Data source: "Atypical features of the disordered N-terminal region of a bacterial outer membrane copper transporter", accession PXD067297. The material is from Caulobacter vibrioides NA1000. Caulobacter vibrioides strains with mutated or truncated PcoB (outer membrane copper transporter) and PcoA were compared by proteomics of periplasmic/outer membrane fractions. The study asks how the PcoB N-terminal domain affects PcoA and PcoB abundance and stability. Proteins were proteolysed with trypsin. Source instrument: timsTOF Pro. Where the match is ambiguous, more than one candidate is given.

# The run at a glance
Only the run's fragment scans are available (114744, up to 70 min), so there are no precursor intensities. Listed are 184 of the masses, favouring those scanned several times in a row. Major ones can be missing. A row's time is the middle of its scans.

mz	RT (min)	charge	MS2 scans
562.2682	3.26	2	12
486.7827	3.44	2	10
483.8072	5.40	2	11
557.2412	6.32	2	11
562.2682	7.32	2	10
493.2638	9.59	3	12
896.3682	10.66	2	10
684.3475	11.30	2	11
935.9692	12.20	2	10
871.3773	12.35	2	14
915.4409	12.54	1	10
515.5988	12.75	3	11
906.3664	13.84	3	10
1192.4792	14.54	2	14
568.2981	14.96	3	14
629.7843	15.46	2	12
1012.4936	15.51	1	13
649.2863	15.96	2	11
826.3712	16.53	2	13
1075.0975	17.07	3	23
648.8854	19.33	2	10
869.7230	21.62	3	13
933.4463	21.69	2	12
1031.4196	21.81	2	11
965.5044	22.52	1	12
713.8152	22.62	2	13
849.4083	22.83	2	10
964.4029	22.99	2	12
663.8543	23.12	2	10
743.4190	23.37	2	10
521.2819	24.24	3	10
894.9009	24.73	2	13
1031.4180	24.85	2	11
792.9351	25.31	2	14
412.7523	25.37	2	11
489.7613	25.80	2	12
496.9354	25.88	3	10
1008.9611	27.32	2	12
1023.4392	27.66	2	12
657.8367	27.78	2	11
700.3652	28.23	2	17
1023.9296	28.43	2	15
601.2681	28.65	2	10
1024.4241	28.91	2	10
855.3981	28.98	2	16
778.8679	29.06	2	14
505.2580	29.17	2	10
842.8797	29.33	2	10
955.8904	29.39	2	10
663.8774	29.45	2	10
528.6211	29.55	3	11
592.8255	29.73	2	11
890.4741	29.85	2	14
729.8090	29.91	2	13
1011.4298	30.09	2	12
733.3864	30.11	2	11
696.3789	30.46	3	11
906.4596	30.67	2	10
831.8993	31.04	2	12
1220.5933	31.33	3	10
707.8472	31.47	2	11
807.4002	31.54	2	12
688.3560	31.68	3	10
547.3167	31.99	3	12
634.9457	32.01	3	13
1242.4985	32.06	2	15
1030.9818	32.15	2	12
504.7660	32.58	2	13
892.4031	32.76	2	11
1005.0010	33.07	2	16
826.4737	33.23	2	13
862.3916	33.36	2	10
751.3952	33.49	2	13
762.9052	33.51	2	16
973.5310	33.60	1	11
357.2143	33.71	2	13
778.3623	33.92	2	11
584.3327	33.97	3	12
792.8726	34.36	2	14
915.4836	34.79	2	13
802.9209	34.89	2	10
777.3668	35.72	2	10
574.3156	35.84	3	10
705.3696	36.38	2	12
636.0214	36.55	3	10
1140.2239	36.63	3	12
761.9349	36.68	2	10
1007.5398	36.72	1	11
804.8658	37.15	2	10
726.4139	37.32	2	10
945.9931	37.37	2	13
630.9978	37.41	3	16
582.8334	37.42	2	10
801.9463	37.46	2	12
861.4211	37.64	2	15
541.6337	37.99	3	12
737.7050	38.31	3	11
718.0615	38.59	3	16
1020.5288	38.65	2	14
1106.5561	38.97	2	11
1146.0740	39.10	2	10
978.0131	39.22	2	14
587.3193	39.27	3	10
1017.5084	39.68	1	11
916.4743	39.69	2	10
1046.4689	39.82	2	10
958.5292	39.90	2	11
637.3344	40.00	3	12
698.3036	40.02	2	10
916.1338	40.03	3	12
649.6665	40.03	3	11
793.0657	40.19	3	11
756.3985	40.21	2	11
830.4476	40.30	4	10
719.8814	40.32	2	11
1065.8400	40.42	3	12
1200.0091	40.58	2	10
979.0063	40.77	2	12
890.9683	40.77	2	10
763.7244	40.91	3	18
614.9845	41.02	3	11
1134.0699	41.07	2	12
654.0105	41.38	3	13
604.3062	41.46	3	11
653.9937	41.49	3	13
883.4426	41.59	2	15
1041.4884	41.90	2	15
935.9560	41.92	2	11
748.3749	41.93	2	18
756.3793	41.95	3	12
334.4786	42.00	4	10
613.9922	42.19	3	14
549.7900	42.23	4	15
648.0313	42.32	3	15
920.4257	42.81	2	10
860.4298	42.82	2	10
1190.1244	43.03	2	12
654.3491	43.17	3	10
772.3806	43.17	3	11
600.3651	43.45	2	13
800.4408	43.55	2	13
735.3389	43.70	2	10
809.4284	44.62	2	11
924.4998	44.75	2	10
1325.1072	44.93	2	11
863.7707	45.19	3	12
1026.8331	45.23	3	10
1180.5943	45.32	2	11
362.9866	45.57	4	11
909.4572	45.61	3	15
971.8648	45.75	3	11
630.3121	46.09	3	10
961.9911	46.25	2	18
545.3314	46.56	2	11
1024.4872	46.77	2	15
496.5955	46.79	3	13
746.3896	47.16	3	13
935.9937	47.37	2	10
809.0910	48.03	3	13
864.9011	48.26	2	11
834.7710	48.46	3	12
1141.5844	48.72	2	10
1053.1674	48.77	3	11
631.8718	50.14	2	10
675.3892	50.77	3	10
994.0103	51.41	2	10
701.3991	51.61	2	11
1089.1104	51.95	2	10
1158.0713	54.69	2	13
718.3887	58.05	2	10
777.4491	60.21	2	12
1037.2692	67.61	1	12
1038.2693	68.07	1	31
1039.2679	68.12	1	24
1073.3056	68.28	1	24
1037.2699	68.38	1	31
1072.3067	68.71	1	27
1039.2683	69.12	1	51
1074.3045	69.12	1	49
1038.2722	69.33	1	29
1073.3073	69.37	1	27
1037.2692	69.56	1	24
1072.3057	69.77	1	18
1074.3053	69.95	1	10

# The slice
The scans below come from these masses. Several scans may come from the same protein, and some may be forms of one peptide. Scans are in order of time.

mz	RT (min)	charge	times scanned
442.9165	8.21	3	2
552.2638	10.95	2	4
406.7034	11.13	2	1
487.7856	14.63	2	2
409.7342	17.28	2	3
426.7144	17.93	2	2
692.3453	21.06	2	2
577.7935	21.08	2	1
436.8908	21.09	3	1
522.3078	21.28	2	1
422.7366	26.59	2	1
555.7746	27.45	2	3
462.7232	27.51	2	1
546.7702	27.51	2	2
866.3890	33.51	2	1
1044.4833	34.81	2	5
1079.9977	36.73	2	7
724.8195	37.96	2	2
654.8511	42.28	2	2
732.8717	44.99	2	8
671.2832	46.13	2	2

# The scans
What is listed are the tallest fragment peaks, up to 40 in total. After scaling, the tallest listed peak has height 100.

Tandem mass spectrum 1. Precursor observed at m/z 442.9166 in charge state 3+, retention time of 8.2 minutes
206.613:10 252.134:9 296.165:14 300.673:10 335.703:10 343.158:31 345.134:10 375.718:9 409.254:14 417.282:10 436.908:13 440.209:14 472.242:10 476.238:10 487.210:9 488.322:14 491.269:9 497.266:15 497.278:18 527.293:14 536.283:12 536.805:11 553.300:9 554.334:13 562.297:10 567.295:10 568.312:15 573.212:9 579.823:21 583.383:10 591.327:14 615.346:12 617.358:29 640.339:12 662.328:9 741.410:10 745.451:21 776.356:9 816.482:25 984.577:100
Top candidate: PASSPAAKEAAKAK, probability 0.99
Peak identities: 300.673 y(6)-NH3²⁺, 343.158 b(4), 417.282 y(4), 436.908 precursor-H2O³⁺, 440.209 b(5), 488.322 y(5), 497.266 int PAAKE, 527.293 y(11)-H2O²⁺, 579.823 y(12)²⁺, 615.346 y(13)²⁺, 617.358 y(6), 745.451 y(7), 816.482 y(8), 984.577 y(10)

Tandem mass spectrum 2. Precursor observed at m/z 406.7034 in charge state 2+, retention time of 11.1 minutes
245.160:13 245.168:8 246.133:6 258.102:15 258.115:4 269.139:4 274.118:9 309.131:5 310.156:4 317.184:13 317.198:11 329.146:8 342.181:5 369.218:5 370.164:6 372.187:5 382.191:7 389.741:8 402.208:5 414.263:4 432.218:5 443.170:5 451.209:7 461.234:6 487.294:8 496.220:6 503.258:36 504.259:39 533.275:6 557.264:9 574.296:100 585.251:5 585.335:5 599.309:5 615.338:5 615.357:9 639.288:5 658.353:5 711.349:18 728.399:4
Top candidate: THAADAAR, probability 0.98
Peak identities: 310.156 b(3), 317.198 y(3), 329.146 int AADA, 432.218 y(4), 496.220 b(5), 503.258 y(5), 557.264 y(6)-NH3, 574.296 y(6), 711.349 y(7)

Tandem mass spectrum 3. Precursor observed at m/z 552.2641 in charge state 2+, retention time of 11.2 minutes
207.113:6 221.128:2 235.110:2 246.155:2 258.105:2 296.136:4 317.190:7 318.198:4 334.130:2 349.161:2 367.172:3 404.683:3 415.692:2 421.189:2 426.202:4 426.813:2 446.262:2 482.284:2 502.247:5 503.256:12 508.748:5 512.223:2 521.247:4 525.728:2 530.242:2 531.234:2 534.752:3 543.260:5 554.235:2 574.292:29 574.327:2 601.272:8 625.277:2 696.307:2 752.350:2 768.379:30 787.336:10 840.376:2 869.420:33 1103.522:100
Compared with scan 2, this peptide measures about 291.12 Da heavier. Shared peaks include that scan's y(3), y(5) and y(6). Moved by the same mass: that scan's b(3) to 601.272 (b(5) here), b(5) to 787.336 (b(7) here).
Top candidate: SFTH[Carbamidomethyl]AADAAR, probability 0.90
Peak identities: 207.113 a(2), 235.110 b(2), 246.155 y(2), 296.136 int TH[Carbamidomethyl], 317.190 y(3), 349.161 int TH[Carbamidomethyl]A-H2O, 367.172 int TH[Carbamidomethyl]A, 503.256 y(5), 508.748 y(9)²⁺, 512.223 b(4)-H2O, 543.260 precursor-H2O²⁺, 574.292 y(6), 601.272 b(5), 768.379 y(7), 787.336 b(7), 869.420 y(8), 1103.522 precursor

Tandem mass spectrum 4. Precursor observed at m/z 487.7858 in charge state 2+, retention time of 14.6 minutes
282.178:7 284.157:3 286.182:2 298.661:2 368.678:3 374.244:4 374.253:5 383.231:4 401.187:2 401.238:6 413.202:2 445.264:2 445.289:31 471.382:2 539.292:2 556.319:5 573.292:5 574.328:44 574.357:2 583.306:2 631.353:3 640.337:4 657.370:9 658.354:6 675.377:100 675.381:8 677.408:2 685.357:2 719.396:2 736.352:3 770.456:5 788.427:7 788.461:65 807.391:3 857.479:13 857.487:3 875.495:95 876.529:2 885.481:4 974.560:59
Top candidate: VSLTEAAKR, probability 0.99
Peak identities: 282.178 b(3)-H2O, 286.182 y(2)-NH3, 374.253 y(3), 383.231 b(4)-H2O, 401.238 b(4), 445.289 y(4), 556.319 y(5)-H2O, 574.328 y(5), 583.306 b(6)-H2O, 657.370 y(6)-H2O, 658.354 y(6)-NH3, 675.377 y(6), 770.456 y(7)-H2O, 788.461 y(7), 857.487 y(8)-H2O, 875.495 y(8), 974.560 precursor

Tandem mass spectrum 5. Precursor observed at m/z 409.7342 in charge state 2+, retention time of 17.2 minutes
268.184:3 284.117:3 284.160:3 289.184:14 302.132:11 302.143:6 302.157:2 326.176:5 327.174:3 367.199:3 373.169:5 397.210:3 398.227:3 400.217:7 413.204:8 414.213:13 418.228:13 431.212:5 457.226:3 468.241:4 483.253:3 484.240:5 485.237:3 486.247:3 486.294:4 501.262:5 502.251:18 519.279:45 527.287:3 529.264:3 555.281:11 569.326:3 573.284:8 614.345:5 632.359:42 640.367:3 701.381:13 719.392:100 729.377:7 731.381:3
Compared with scan 4, this peptide measures about 156.10 Da lighter. Moved by the same mass: scan 4's y(4) to 289.184 (y(3) here), y(5) to 418.228 (y(4) here), y(6) to 519.279 (y(5) here), y(7) to 632.359 (y(6) here), y(8) to 719.392 (y(7) here).
Top candidate: VSLTEAAK, probability 0.99
Peak identities: 289.184 y(3), 302.132 int TEA, 373.169 int TEAA, 400.217 y(4)-H2O, 418.228 y(4), 431.212 int SLTE, 501.262 y(5)-H2O, 502.251 y(5)-NH3, 519.279 y(5), 614.345 y(6)-H2O, 632.359 y(6), 701.381 y(7)-H2O, 719.392 y(7)

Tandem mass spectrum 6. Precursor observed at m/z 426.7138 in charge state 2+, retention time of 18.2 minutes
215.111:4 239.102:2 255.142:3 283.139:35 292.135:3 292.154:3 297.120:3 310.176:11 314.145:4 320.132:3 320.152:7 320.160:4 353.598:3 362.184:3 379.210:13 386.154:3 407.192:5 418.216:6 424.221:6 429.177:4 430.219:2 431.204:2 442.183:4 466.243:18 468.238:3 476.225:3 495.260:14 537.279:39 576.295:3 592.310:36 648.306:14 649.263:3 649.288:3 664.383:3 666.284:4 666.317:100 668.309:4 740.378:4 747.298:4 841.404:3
Top candidate: SVEASFGR, probability 0.99
Peak identities: 215.111 y(2)-NH3, 362.184 y(3)-NH3, 379.210 y(3), 466.243 y(4), 537.279 y(5), 648.306 y(6)-H2O, 649.288 y(6)-NH3, 666.317 y(6)

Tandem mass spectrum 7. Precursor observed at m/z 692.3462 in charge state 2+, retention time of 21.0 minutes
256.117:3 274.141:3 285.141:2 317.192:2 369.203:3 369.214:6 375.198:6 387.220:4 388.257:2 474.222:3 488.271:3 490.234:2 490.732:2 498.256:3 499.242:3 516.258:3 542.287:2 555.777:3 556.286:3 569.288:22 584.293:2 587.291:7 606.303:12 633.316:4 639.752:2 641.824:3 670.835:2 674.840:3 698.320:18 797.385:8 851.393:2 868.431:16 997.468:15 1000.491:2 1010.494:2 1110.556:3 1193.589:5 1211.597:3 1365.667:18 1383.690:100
Top candidate: TATLEAVEH[Carbamidomethyl]AER, probability 0.75
Peak identities: 274.141 b(3), 369.214 b(4)-H2O, 375.198 y(3), 387.220 b(4), 488.271 a(5), 490.234 y(8)-H2O²⁺, 490.732 y(8)-NH3²⁺, 498.256 b(5)-H2O, 499.242 y(8)²⁺, 516.258 b(5), 555.777 y(9)²⁺, 569.288 y(4), 606.303 y(10)²⁺, 633.316 y(11)-NH3²⁺, 641.824 y(11)²⁺, 698.320 y(5), 797.385 y(6), 851.393 y(7)-NH3, 868.431 y(7), 997.468 y(8), 1110.556 y(9), 1193.589 y(10)-H2O, 1211.597 y(10), 1383.690 precursor

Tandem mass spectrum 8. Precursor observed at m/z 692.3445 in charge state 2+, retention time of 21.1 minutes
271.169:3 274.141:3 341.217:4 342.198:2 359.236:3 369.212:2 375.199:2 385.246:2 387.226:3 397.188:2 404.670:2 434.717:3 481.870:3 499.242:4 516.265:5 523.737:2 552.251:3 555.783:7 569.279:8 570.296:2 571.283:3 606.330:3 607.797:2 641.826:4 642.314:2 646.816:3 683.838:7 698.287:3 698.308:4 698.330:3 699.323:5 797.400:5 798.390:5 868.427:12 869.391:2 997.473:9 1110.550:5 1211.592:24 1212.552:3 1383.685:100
Top candidate: TATLEAVEH[Carbamidomethyl]AER, probability 0.75
Peak identities: 274.141 b(3), 369.212 b(4)-H2O, 375.199 y(3), 387.226 b(4), 434.717 y(7)²⁺, 499.242 y(8)²⁺, 516.265 b(5), 552.251 y(4)-NH3, 555.783 y(9)²⁺, 569.279 y(4), 641.826 y(11)²⁺, 683.838 precursor-NH3²⁺, 698.330 y(5), 797.400 y(6), 868.427 y(7), 997.473 y(8), 1110.550 y(9), 1211.592 y(10), 1383.685 precursor

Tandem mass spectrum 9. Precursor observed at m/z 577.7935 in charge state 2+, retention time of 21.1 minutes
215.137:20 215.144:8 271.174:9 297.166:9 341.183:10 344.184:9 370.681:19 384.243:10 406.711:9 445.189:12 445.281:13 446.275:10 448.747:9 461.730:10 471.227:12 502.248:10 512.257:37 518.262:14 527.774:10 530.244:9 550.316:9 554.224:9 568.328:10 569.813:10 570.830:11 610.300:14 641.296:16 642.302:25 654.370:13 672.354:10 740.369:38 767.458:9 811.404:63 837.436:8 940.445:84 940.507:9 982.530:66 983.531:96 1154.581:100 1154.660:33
Top candidate: TLEAVEHAER, probability 0.99
Peak identities: 215.137 b(2), 344.184 b(3), 370.681 y(6)²⁺, 461.730 y(8)-H2O²⁺, 512.257 y(4), 518.262 y(9)-H2O²⁺, 641.296 y(5), 740.369 y(6), 811.404 y(7), 940.445 y(8), 1154.581 precursor

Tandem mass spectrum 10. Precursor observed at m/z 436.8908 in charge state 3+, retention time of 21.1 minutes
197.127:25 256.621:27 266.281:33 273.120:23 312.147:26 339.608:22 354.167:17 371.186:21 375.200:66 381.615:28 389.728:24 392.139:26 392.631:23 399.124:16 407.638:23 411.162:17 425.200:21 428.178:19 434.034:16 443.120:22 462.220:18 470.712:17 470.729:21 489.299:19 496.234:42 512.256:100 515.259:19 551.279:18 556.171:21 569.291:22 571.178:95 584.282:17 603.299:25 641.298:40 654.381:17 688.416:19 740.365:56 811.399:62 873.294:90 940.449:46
Top candidate: T[Dehydrated]ATLEAVEHAER, probability 0.45; alternatively TAT[Dehydrated]LEAVEHAER, probability 0.45
Peak identities (first sequence): 312.147 y(5)-H2O²⁺, 375.200 y(3), 462.220 y(8)-NH3²⁺, 470.729 y(8)²⁺, 512.256 y(4), 551.279 b(6)-H2O, 569.291 b(6), 641.298 y(5), 740.365 y(6), 811.399 y(7), 940.449 y(8)

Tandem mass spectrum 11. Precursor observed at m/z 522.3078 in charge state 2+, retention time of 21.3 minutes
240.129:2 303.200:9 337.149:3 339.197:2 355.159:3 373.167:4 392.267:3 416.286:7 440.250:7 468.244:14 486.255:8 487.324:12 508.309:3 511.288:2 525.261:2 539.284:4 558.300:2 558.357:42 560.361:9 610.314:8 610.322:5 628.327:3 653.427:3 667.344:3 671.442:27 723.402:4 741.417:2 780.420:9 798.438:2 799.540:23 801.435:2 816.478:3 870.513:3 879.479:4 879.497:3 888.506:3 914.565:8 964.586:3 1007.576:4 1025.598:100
Top candidate: EDKIAAIGVK, probability 0.99
Peak identities: 303.200 y(3), 355.159 b(3)-H2O, 373.167 b(3), 416.286 y(4), 440.250 b(9)-H2O²⁺, 468.244 b(4)-H2O, 486.255 b(4), 487.324 y(5), 539.284 b(5)-H2O, 558.357 y(6), 610.322 b(6)-H2O, 628.327 b(6), 671.442 y(7), 723.402 b(7)-H2O, 741.417 b(7), 780.420 b(8)-H2O, 798.438 b(8), 799.540 y(8), 879.497 b(9)-H2O, 914.565 y(9)

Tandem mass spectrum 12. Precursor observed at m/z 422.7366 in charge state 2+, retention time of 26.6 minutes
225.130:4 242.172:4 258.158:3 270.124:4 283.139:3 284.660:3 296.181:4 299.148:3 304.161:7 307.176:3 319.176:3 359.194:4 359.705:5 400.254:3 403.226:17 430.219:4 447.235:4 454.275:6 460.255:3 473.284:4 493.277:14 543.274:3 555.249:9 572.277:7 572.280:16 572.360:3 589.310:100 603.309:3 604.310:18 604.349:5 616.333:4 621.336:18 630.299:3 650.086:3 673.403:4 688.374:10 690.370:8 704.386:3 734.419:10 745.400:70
Top candidate: VGVWVER, probability 0.99
Peak identities: 304.161 y(2), 403.226 y(3), 572.280 y(4)-NH3, 589.310 y(4), 688.374 y(5), 745.400 y(6)

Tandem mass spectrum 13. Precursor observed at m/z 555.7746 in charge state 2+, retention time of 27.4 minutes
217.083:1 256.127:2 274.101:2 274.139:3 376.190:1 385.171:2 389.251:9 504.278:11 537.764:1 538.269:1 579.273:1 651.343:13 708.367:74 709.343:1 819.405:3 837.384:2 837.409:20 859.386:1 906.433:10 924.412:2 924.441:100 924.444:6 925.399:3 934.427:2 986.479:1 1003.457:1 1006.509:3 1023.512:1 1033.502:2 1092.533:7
Top candidate: SVSEGFDTLR, probability 0.99
Peak identities: 217.083 int SE, 256.127 b(3)-H2O, 274.101 int SEG, 274.139 b(3), 385.171 b(4)-H2O, 389.251 y(3), 504.278 y(4), 651.343 y(5), 708.367 y(6), 819.405 y(7)-H2O, 837.409 y(7), 906.433 y(8)-H2O, 924.441 y(8), 1023.512 y(9)

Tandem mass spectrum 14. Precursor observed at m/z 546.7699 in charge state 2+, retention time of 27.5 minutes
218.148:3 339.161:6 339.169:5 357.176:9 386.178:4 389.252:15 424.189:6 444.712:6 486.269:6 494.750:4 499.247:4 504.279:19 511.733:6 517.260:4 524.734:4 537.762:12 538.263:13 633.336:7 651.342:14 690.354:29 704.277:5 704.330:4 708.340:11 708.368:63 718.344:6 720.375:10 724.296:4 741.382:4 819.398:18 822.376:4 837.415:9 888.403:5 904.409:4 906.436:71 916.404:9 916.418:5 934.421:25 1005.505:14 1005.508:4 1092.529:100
Compared with scan 13, the neutral mass is about 18.01 Da lighter. The peaks in common include scan 13's y(3), y(4), y(5), y(6) and y(7). Moved by the same mass: scan 13's y(8) to 906.436, y(9) to 1005.505.
Top candidate: SVS[Dehydrated]EGFDTLR, probability 0.65; alternatively SVSE[Dehydrated]GFDTLR, probability 0.25
Peak identities (first sequence): 389.252 y(3), 424.189 b(5)-H2O, 444.712 y(8)-H2O²⁺, 486.269 y(4)-H2O, 504.279 y(4), 537.762 precursor-H2O²⁺, 538.263 precursor-NH3²⁺, 633.336 y(5)-H2O, 651.342 y(5), 690.354 y(6)-H2O, 708.368 y(6), 819.398 y(7)-H2O, 837.415 y(7), 906.436 y(8), 1005.505 y(9), 1092.529 precursor

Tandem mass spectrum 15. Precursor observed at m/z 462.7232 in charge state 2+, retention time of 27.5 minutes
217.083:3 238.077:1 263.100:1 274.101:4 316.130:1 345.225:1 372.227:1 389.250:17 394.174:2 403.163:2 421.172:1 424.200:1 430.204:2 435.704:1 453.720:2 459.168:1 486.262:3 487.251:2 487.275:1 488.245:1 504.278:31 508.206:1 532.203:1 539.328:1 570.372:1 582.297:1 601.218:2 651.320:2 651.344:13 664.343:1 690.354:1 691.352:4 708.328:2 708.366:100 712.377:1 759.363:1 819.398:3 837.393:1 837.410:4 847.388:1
Against scan 13, the neutral mass is about 186.10 Da lighter. The peaks in common include that scan's y(3), y(4), y(5), y(6) and y(7).
Top candidate: SEGFDTLR, probability 0.99
Peak identities: 217.083 b(2), 274.101 b(3), 372.227 y(3)-NH3, 389.250 y(3), 403.163 b(4)-H2O, 421.172 b(4), 453.720 precursor-H2O²⁺, 486.262 y(4)-H2O, 487.251 y(4)-NH3, 504.278 y(4), 651.344 y(5), 690.354 y(6)-H2O, 708.366 y(6), 819.398 y(7)-H2O, 837.410 y(7)

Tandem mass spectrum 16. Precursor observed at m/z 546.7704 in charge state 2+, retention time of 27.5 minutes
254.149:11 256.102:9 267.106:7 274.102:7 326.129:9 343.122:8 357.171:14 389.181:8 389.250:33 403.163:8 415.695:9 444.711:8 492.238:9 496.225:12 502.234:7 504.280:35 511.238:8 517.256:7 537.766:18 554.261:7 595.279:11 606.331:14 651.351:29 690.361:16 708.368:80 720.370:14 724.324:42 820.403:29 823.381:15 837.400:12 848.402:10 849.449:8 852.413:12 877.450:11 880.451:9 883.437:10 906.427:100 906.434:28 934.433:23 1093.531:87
Compared with scan 13, the neutral mass is about 18.01 Da lighter. The peaks in common include that scan's y(3), y(4), y(5), y(6) and y(7). Shifted by that mass: that scan's y(8) to 906.434.
Top candidate: SVS[Dehydrated]EGFDTLR, probability 0.80; alternatively S[Dehydrated]VSEGFDTLR, probability 0.05
Peak identities (first sequence): 389.250 y(3), 403.163 int S[Dehydrated]EGF, 444.711 y(8)-H2O²⁺, 504.280 y(4), 537.766 precursor-H2O²⁺, 651.351 y(5), 690.361 y(6)-H2O, 708.368 y(6), 837.400 y(7), 906.434 y(8)

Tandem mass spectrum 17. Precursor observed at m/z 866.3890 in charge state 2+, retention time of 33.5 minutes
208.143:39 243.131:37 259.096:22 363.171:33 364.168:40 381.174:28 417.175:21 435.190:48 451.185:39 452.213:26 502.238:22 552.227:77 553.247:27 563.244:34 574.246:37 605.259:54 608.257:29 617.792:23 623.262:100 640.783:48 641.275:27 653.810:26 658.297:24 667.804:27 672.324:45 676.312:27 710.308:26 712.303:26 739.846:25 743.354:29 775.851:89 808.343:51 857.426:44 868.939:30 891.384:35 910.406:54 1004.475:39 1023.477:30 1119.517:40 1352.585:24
Top candidate: AYTDTAGQTLEEAQAY, probability 0.90
Peak identities: 381.174 y(3), 435.190 y(4)-NH3, 451.185 b(4), 452.213 y(4), 552.227 b(5), 563.244 y(5)-H2O, 605.259 b(6)-H2O, 623.262 b(6), 808.343 b(8), 891.384 b(9)-H2O, 1004.475 b(10)-H2O

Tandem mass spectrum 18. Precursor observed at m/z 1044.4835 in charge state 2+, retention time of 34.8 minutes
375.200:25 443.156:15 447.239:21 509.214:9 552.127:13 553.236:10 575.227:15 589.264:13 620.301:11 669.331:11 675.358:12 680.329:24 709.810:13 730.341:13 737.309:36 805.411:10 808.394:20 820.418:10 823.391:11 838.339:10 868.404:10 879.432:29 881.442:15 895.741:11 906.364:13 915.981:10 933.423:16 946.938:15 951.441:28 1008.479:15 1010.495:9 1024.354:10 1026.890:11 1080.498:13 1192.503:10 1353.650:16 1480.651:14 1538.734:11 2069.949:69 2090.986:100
Top candidate: YTDTAGQTLEEAQAYAAER, probability 0.90
Peak identities: 375.200 y(3), 680.329 y(6), 737.309 b(7), 808.394 y(7), 879.432 y(8), 933.423 b(9)-H2O, 951.441 b(9), 1008.479 y(9), 1080.498 b(10), 1192.503 b(11)-NH3

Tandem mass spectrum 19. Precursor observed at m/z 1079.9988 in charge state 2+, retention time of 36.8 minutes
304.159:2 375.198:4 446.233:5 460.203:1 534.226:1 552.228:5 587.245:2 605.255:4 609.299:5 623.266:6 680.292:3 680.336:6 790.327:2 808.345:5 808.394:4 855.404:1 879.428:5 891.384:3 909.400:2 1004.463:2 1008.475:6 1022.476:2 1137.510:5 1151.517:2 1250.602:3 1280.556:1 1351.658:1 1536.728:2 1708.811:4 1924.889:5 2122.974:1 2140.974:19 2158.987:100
Relative to scan 18, this peptide measures about 71.03 Da heavier. The peaks in common include scan 18's y(3), y(6), y(7), y(8) and y(9). Shifted by that mass: scan 18's b(7) to 808.345 (b(8) here), b(9) to 1022.476 (b(10) here), b(10) to 1151.517 (b(11) here).
Top candidate: AYTDTAGQTLEEAQAYAAER, probability 0.99
Peak identities: 304.159 y(2), 375.198 y(3), 446.233 y(4), 534.226 b(5)-H2O, 552.228 b(5), 605.255 b(6)-H2O, 609.299 y(5), 623.266 b(6), 680.292 b(7), 680.336 y(6), 790.327 b(8)-H2O, 808.345 b(8), 808.394 y(7), 879.428 y(8), 891.384 b(9)-H2O, 909.400 b(9), 1004.463 b(10)-H2O, 1008.475 y(9), 1022.476 b(10), 1137.510 y(10), 1151.517 b(11), 1250.602 y(11), 1280.556 b(12), 1351.658 y(12), 1536.728 y(14), 1708.811 y(16), 1924.889 y(18), 2158.987 precursor

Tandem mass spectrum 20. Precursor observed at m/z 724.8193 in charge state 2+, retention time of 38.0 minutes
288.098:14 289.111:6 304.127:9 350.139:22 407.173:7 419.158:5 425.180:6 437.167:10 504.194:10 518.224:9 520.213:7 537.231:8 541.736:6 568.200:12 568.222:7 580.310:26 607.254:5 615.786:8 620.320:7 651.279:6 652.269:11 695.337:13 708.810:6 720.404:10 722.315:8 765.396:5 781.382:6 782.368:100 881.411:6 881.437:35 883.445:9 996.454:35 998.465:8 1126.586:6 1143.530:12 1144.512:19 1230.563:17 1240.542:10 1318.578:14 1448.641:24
Top candidate: MSSFDVSDYREI, probability 0.99
Peak identities: 288.098 b(3)-H2O, 437.167 int SSFD, 580.310 y(4), 615.786 y(10)²⁺, 695.337 y(5), 782.368 y(6), 881.437 y(7), 1143.530 y(9), 1230.563 y(10), 1448.641 precursor

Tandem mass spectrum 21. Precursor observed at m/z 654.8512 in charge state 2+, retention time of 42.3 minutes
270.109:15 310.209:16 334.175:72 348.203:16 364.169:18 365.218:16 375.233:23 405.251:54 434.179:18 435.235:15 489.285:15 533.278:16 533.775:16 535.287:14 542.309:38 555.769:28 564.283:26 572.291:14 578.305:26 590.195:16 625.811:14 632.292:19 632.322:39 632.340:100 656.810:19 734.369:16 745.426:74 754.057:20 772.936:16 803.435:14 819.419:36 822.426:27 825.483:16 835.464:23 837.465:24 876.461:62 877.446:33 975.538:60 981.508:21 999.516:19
Top candidate: VAYVMLDLTQR, probability 0.90
Peak identities: 334.175 b(3), 564.283 b(5), 632.340 y(5), 745.426 y(6), 876.461 y(7), 975.538 y(8)

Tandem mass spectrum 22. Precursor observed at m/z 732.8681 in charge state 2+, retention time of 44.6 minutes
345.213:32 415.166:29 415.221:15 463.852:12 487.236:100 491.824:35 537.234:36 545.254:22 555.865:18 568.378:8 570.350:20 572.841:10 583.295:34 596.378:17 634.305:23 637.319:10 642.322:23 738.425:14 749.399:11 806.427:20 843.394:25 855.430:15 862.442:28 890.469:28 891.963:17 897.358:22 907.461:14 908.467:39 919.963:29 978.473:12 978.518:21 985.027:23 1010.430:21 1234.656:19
Top candidate: [Acetyl]-TTLEATGGAFELGR, probability 0.90
Peak identities: 415.221 int TLEA, 487.236 b(4), 749.399 y(7), 806.427 y(8), 907.461 y(9), 978.518 y(10)

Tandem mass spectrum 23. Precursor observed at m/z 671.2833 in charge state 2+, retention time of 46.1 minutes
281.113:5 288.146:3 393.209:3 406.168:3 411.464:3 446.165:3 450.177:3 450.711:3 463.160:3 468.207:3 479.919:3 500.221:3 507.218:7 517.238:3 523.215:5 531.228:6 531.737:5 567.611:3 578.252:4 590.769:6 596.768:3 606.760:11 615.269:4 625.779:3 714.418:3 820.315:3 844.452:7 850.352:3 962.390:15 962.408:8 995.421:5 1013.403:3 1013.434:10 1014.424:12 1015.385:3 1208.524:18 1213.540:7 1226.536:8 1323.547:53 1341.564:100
Top candidate: EGAAPDQLAAVFD plus a calcium ion in place of two protons (+37.947 Da), site not determined, probability 0.40
Peak identities: 281.113 y(2), 820.315 b(8), 962.390 b(10), 995.421 y(9)-H2O, 1013.434 y(9), 1208.524 b(12), 1341.564 precursor

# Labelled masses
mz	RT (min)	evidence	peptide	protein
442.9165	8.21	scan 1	PASSPAAKEAAKAK	DUF883 domain-containing protein (A0A0H3CC69)
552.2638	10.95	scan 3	SFTH[Carbamidomethyl]AADAAR	DUF883 domain-containing protein (A0A0H3CC69)
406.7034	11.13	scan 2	THAADAAR	DUF883 domain-containing protein (A0A0H3CC69)
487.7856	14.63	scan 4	VSLTEAAKR	DUF883 domain-containing protein (A0A0H3CC69)
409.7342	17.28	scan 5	VSLTEAAK	DUF883 domain-containing protein (A0A0H3CC69)
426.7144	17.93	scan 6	SVEASFGR	Conserved hypothetical membrane protein (A0A0H3C669)
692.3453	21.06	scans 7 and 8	TATLEAVEH[Carbamidomethyl]AER (uncertain)	DUF883 domain-containing protein (A0A0H3CC69), if the peptide is right
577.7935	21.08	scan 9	TLEAVEHAER	DUF883 domain-containing protein (A0A0H3CC69)
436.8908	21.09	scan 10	T[Dehydrated]ATLEAVEHAER (site uncertain)	DUF883 domain-containing protein (A0A0H3CC69)
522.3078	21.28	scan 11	EDKIAAIGVK	lipB
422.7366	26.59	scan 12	VGVWVER	lipB
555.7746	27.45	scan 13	SVSEGFDTLR	DUF883 domain-containing protein (A0A0H3CC69)
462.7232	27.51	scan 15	SEGFDTLR	DUF883 domain-containing protein (A0A0H3CC69)
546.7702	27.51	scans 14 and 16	SVS[Dehydrated]EGFDTLR (site uncertain)	DUF883 domain-containing protein (A0A0H3CC69)
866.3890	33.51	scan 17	AYTDTAGQTLEEAQAY	DUF883 domain-containing protein (A0A0H3CC69)
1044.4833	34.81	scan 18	YTDTAGQTLEEAQAYAAER	DUF883 domain-containing protein (A0A0H3CC69)
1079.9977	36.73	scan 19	AYTDTAGQTLEEAQAYAAER	DUF883 domain-containing protein (A0A0H3CC69)
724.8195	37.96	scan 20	MSSFDVSDYREI	Antibiotic biosynthesis monooxygenase family protein (A0A0H3C5D2)
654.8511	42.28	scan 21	VAYVMLDLTQR	lipB
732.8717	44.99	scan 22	[Acetyl]-TTLEATGGAFELGR	Conserved hypothetical membrane protein (A0A0H3C669)
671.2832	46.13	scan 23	EGAAPDQLAAVFD plus a calcium ion in place of two protons (+37.947 Da), site not determined (only a guess)	Conserved hypothetical membrane protein (A0A0H3C669), if the peptide is right

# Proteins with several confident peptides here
- Scans 1, 2, 3, 4, 5, 9, 10, 13, 14, 15, 16, 17, 18 and 19: 12 peptides of DUF883 domain-containing protein (CCNA_03674, A0A0H3CC69). These scans cover residues 2-46, 50-59 and 64-83 of its 114 residues. Scans 7 and 8 may belong here too.
- Scans 6 and 22: 2 peptides of Conserved hypothetical membrane protein (CCNA_00605, A0A0H3C669). These scans cover residues 2-15 and 152-159 of its 262 residues. Scan 23 may belong here too.
- Scans 11, 12 and 21: 3 peptides of Octanoyltransferase (lipB, Q9A6B8). These scans cover residues 89-99, 132-138 and 146-155 of its 226 residues.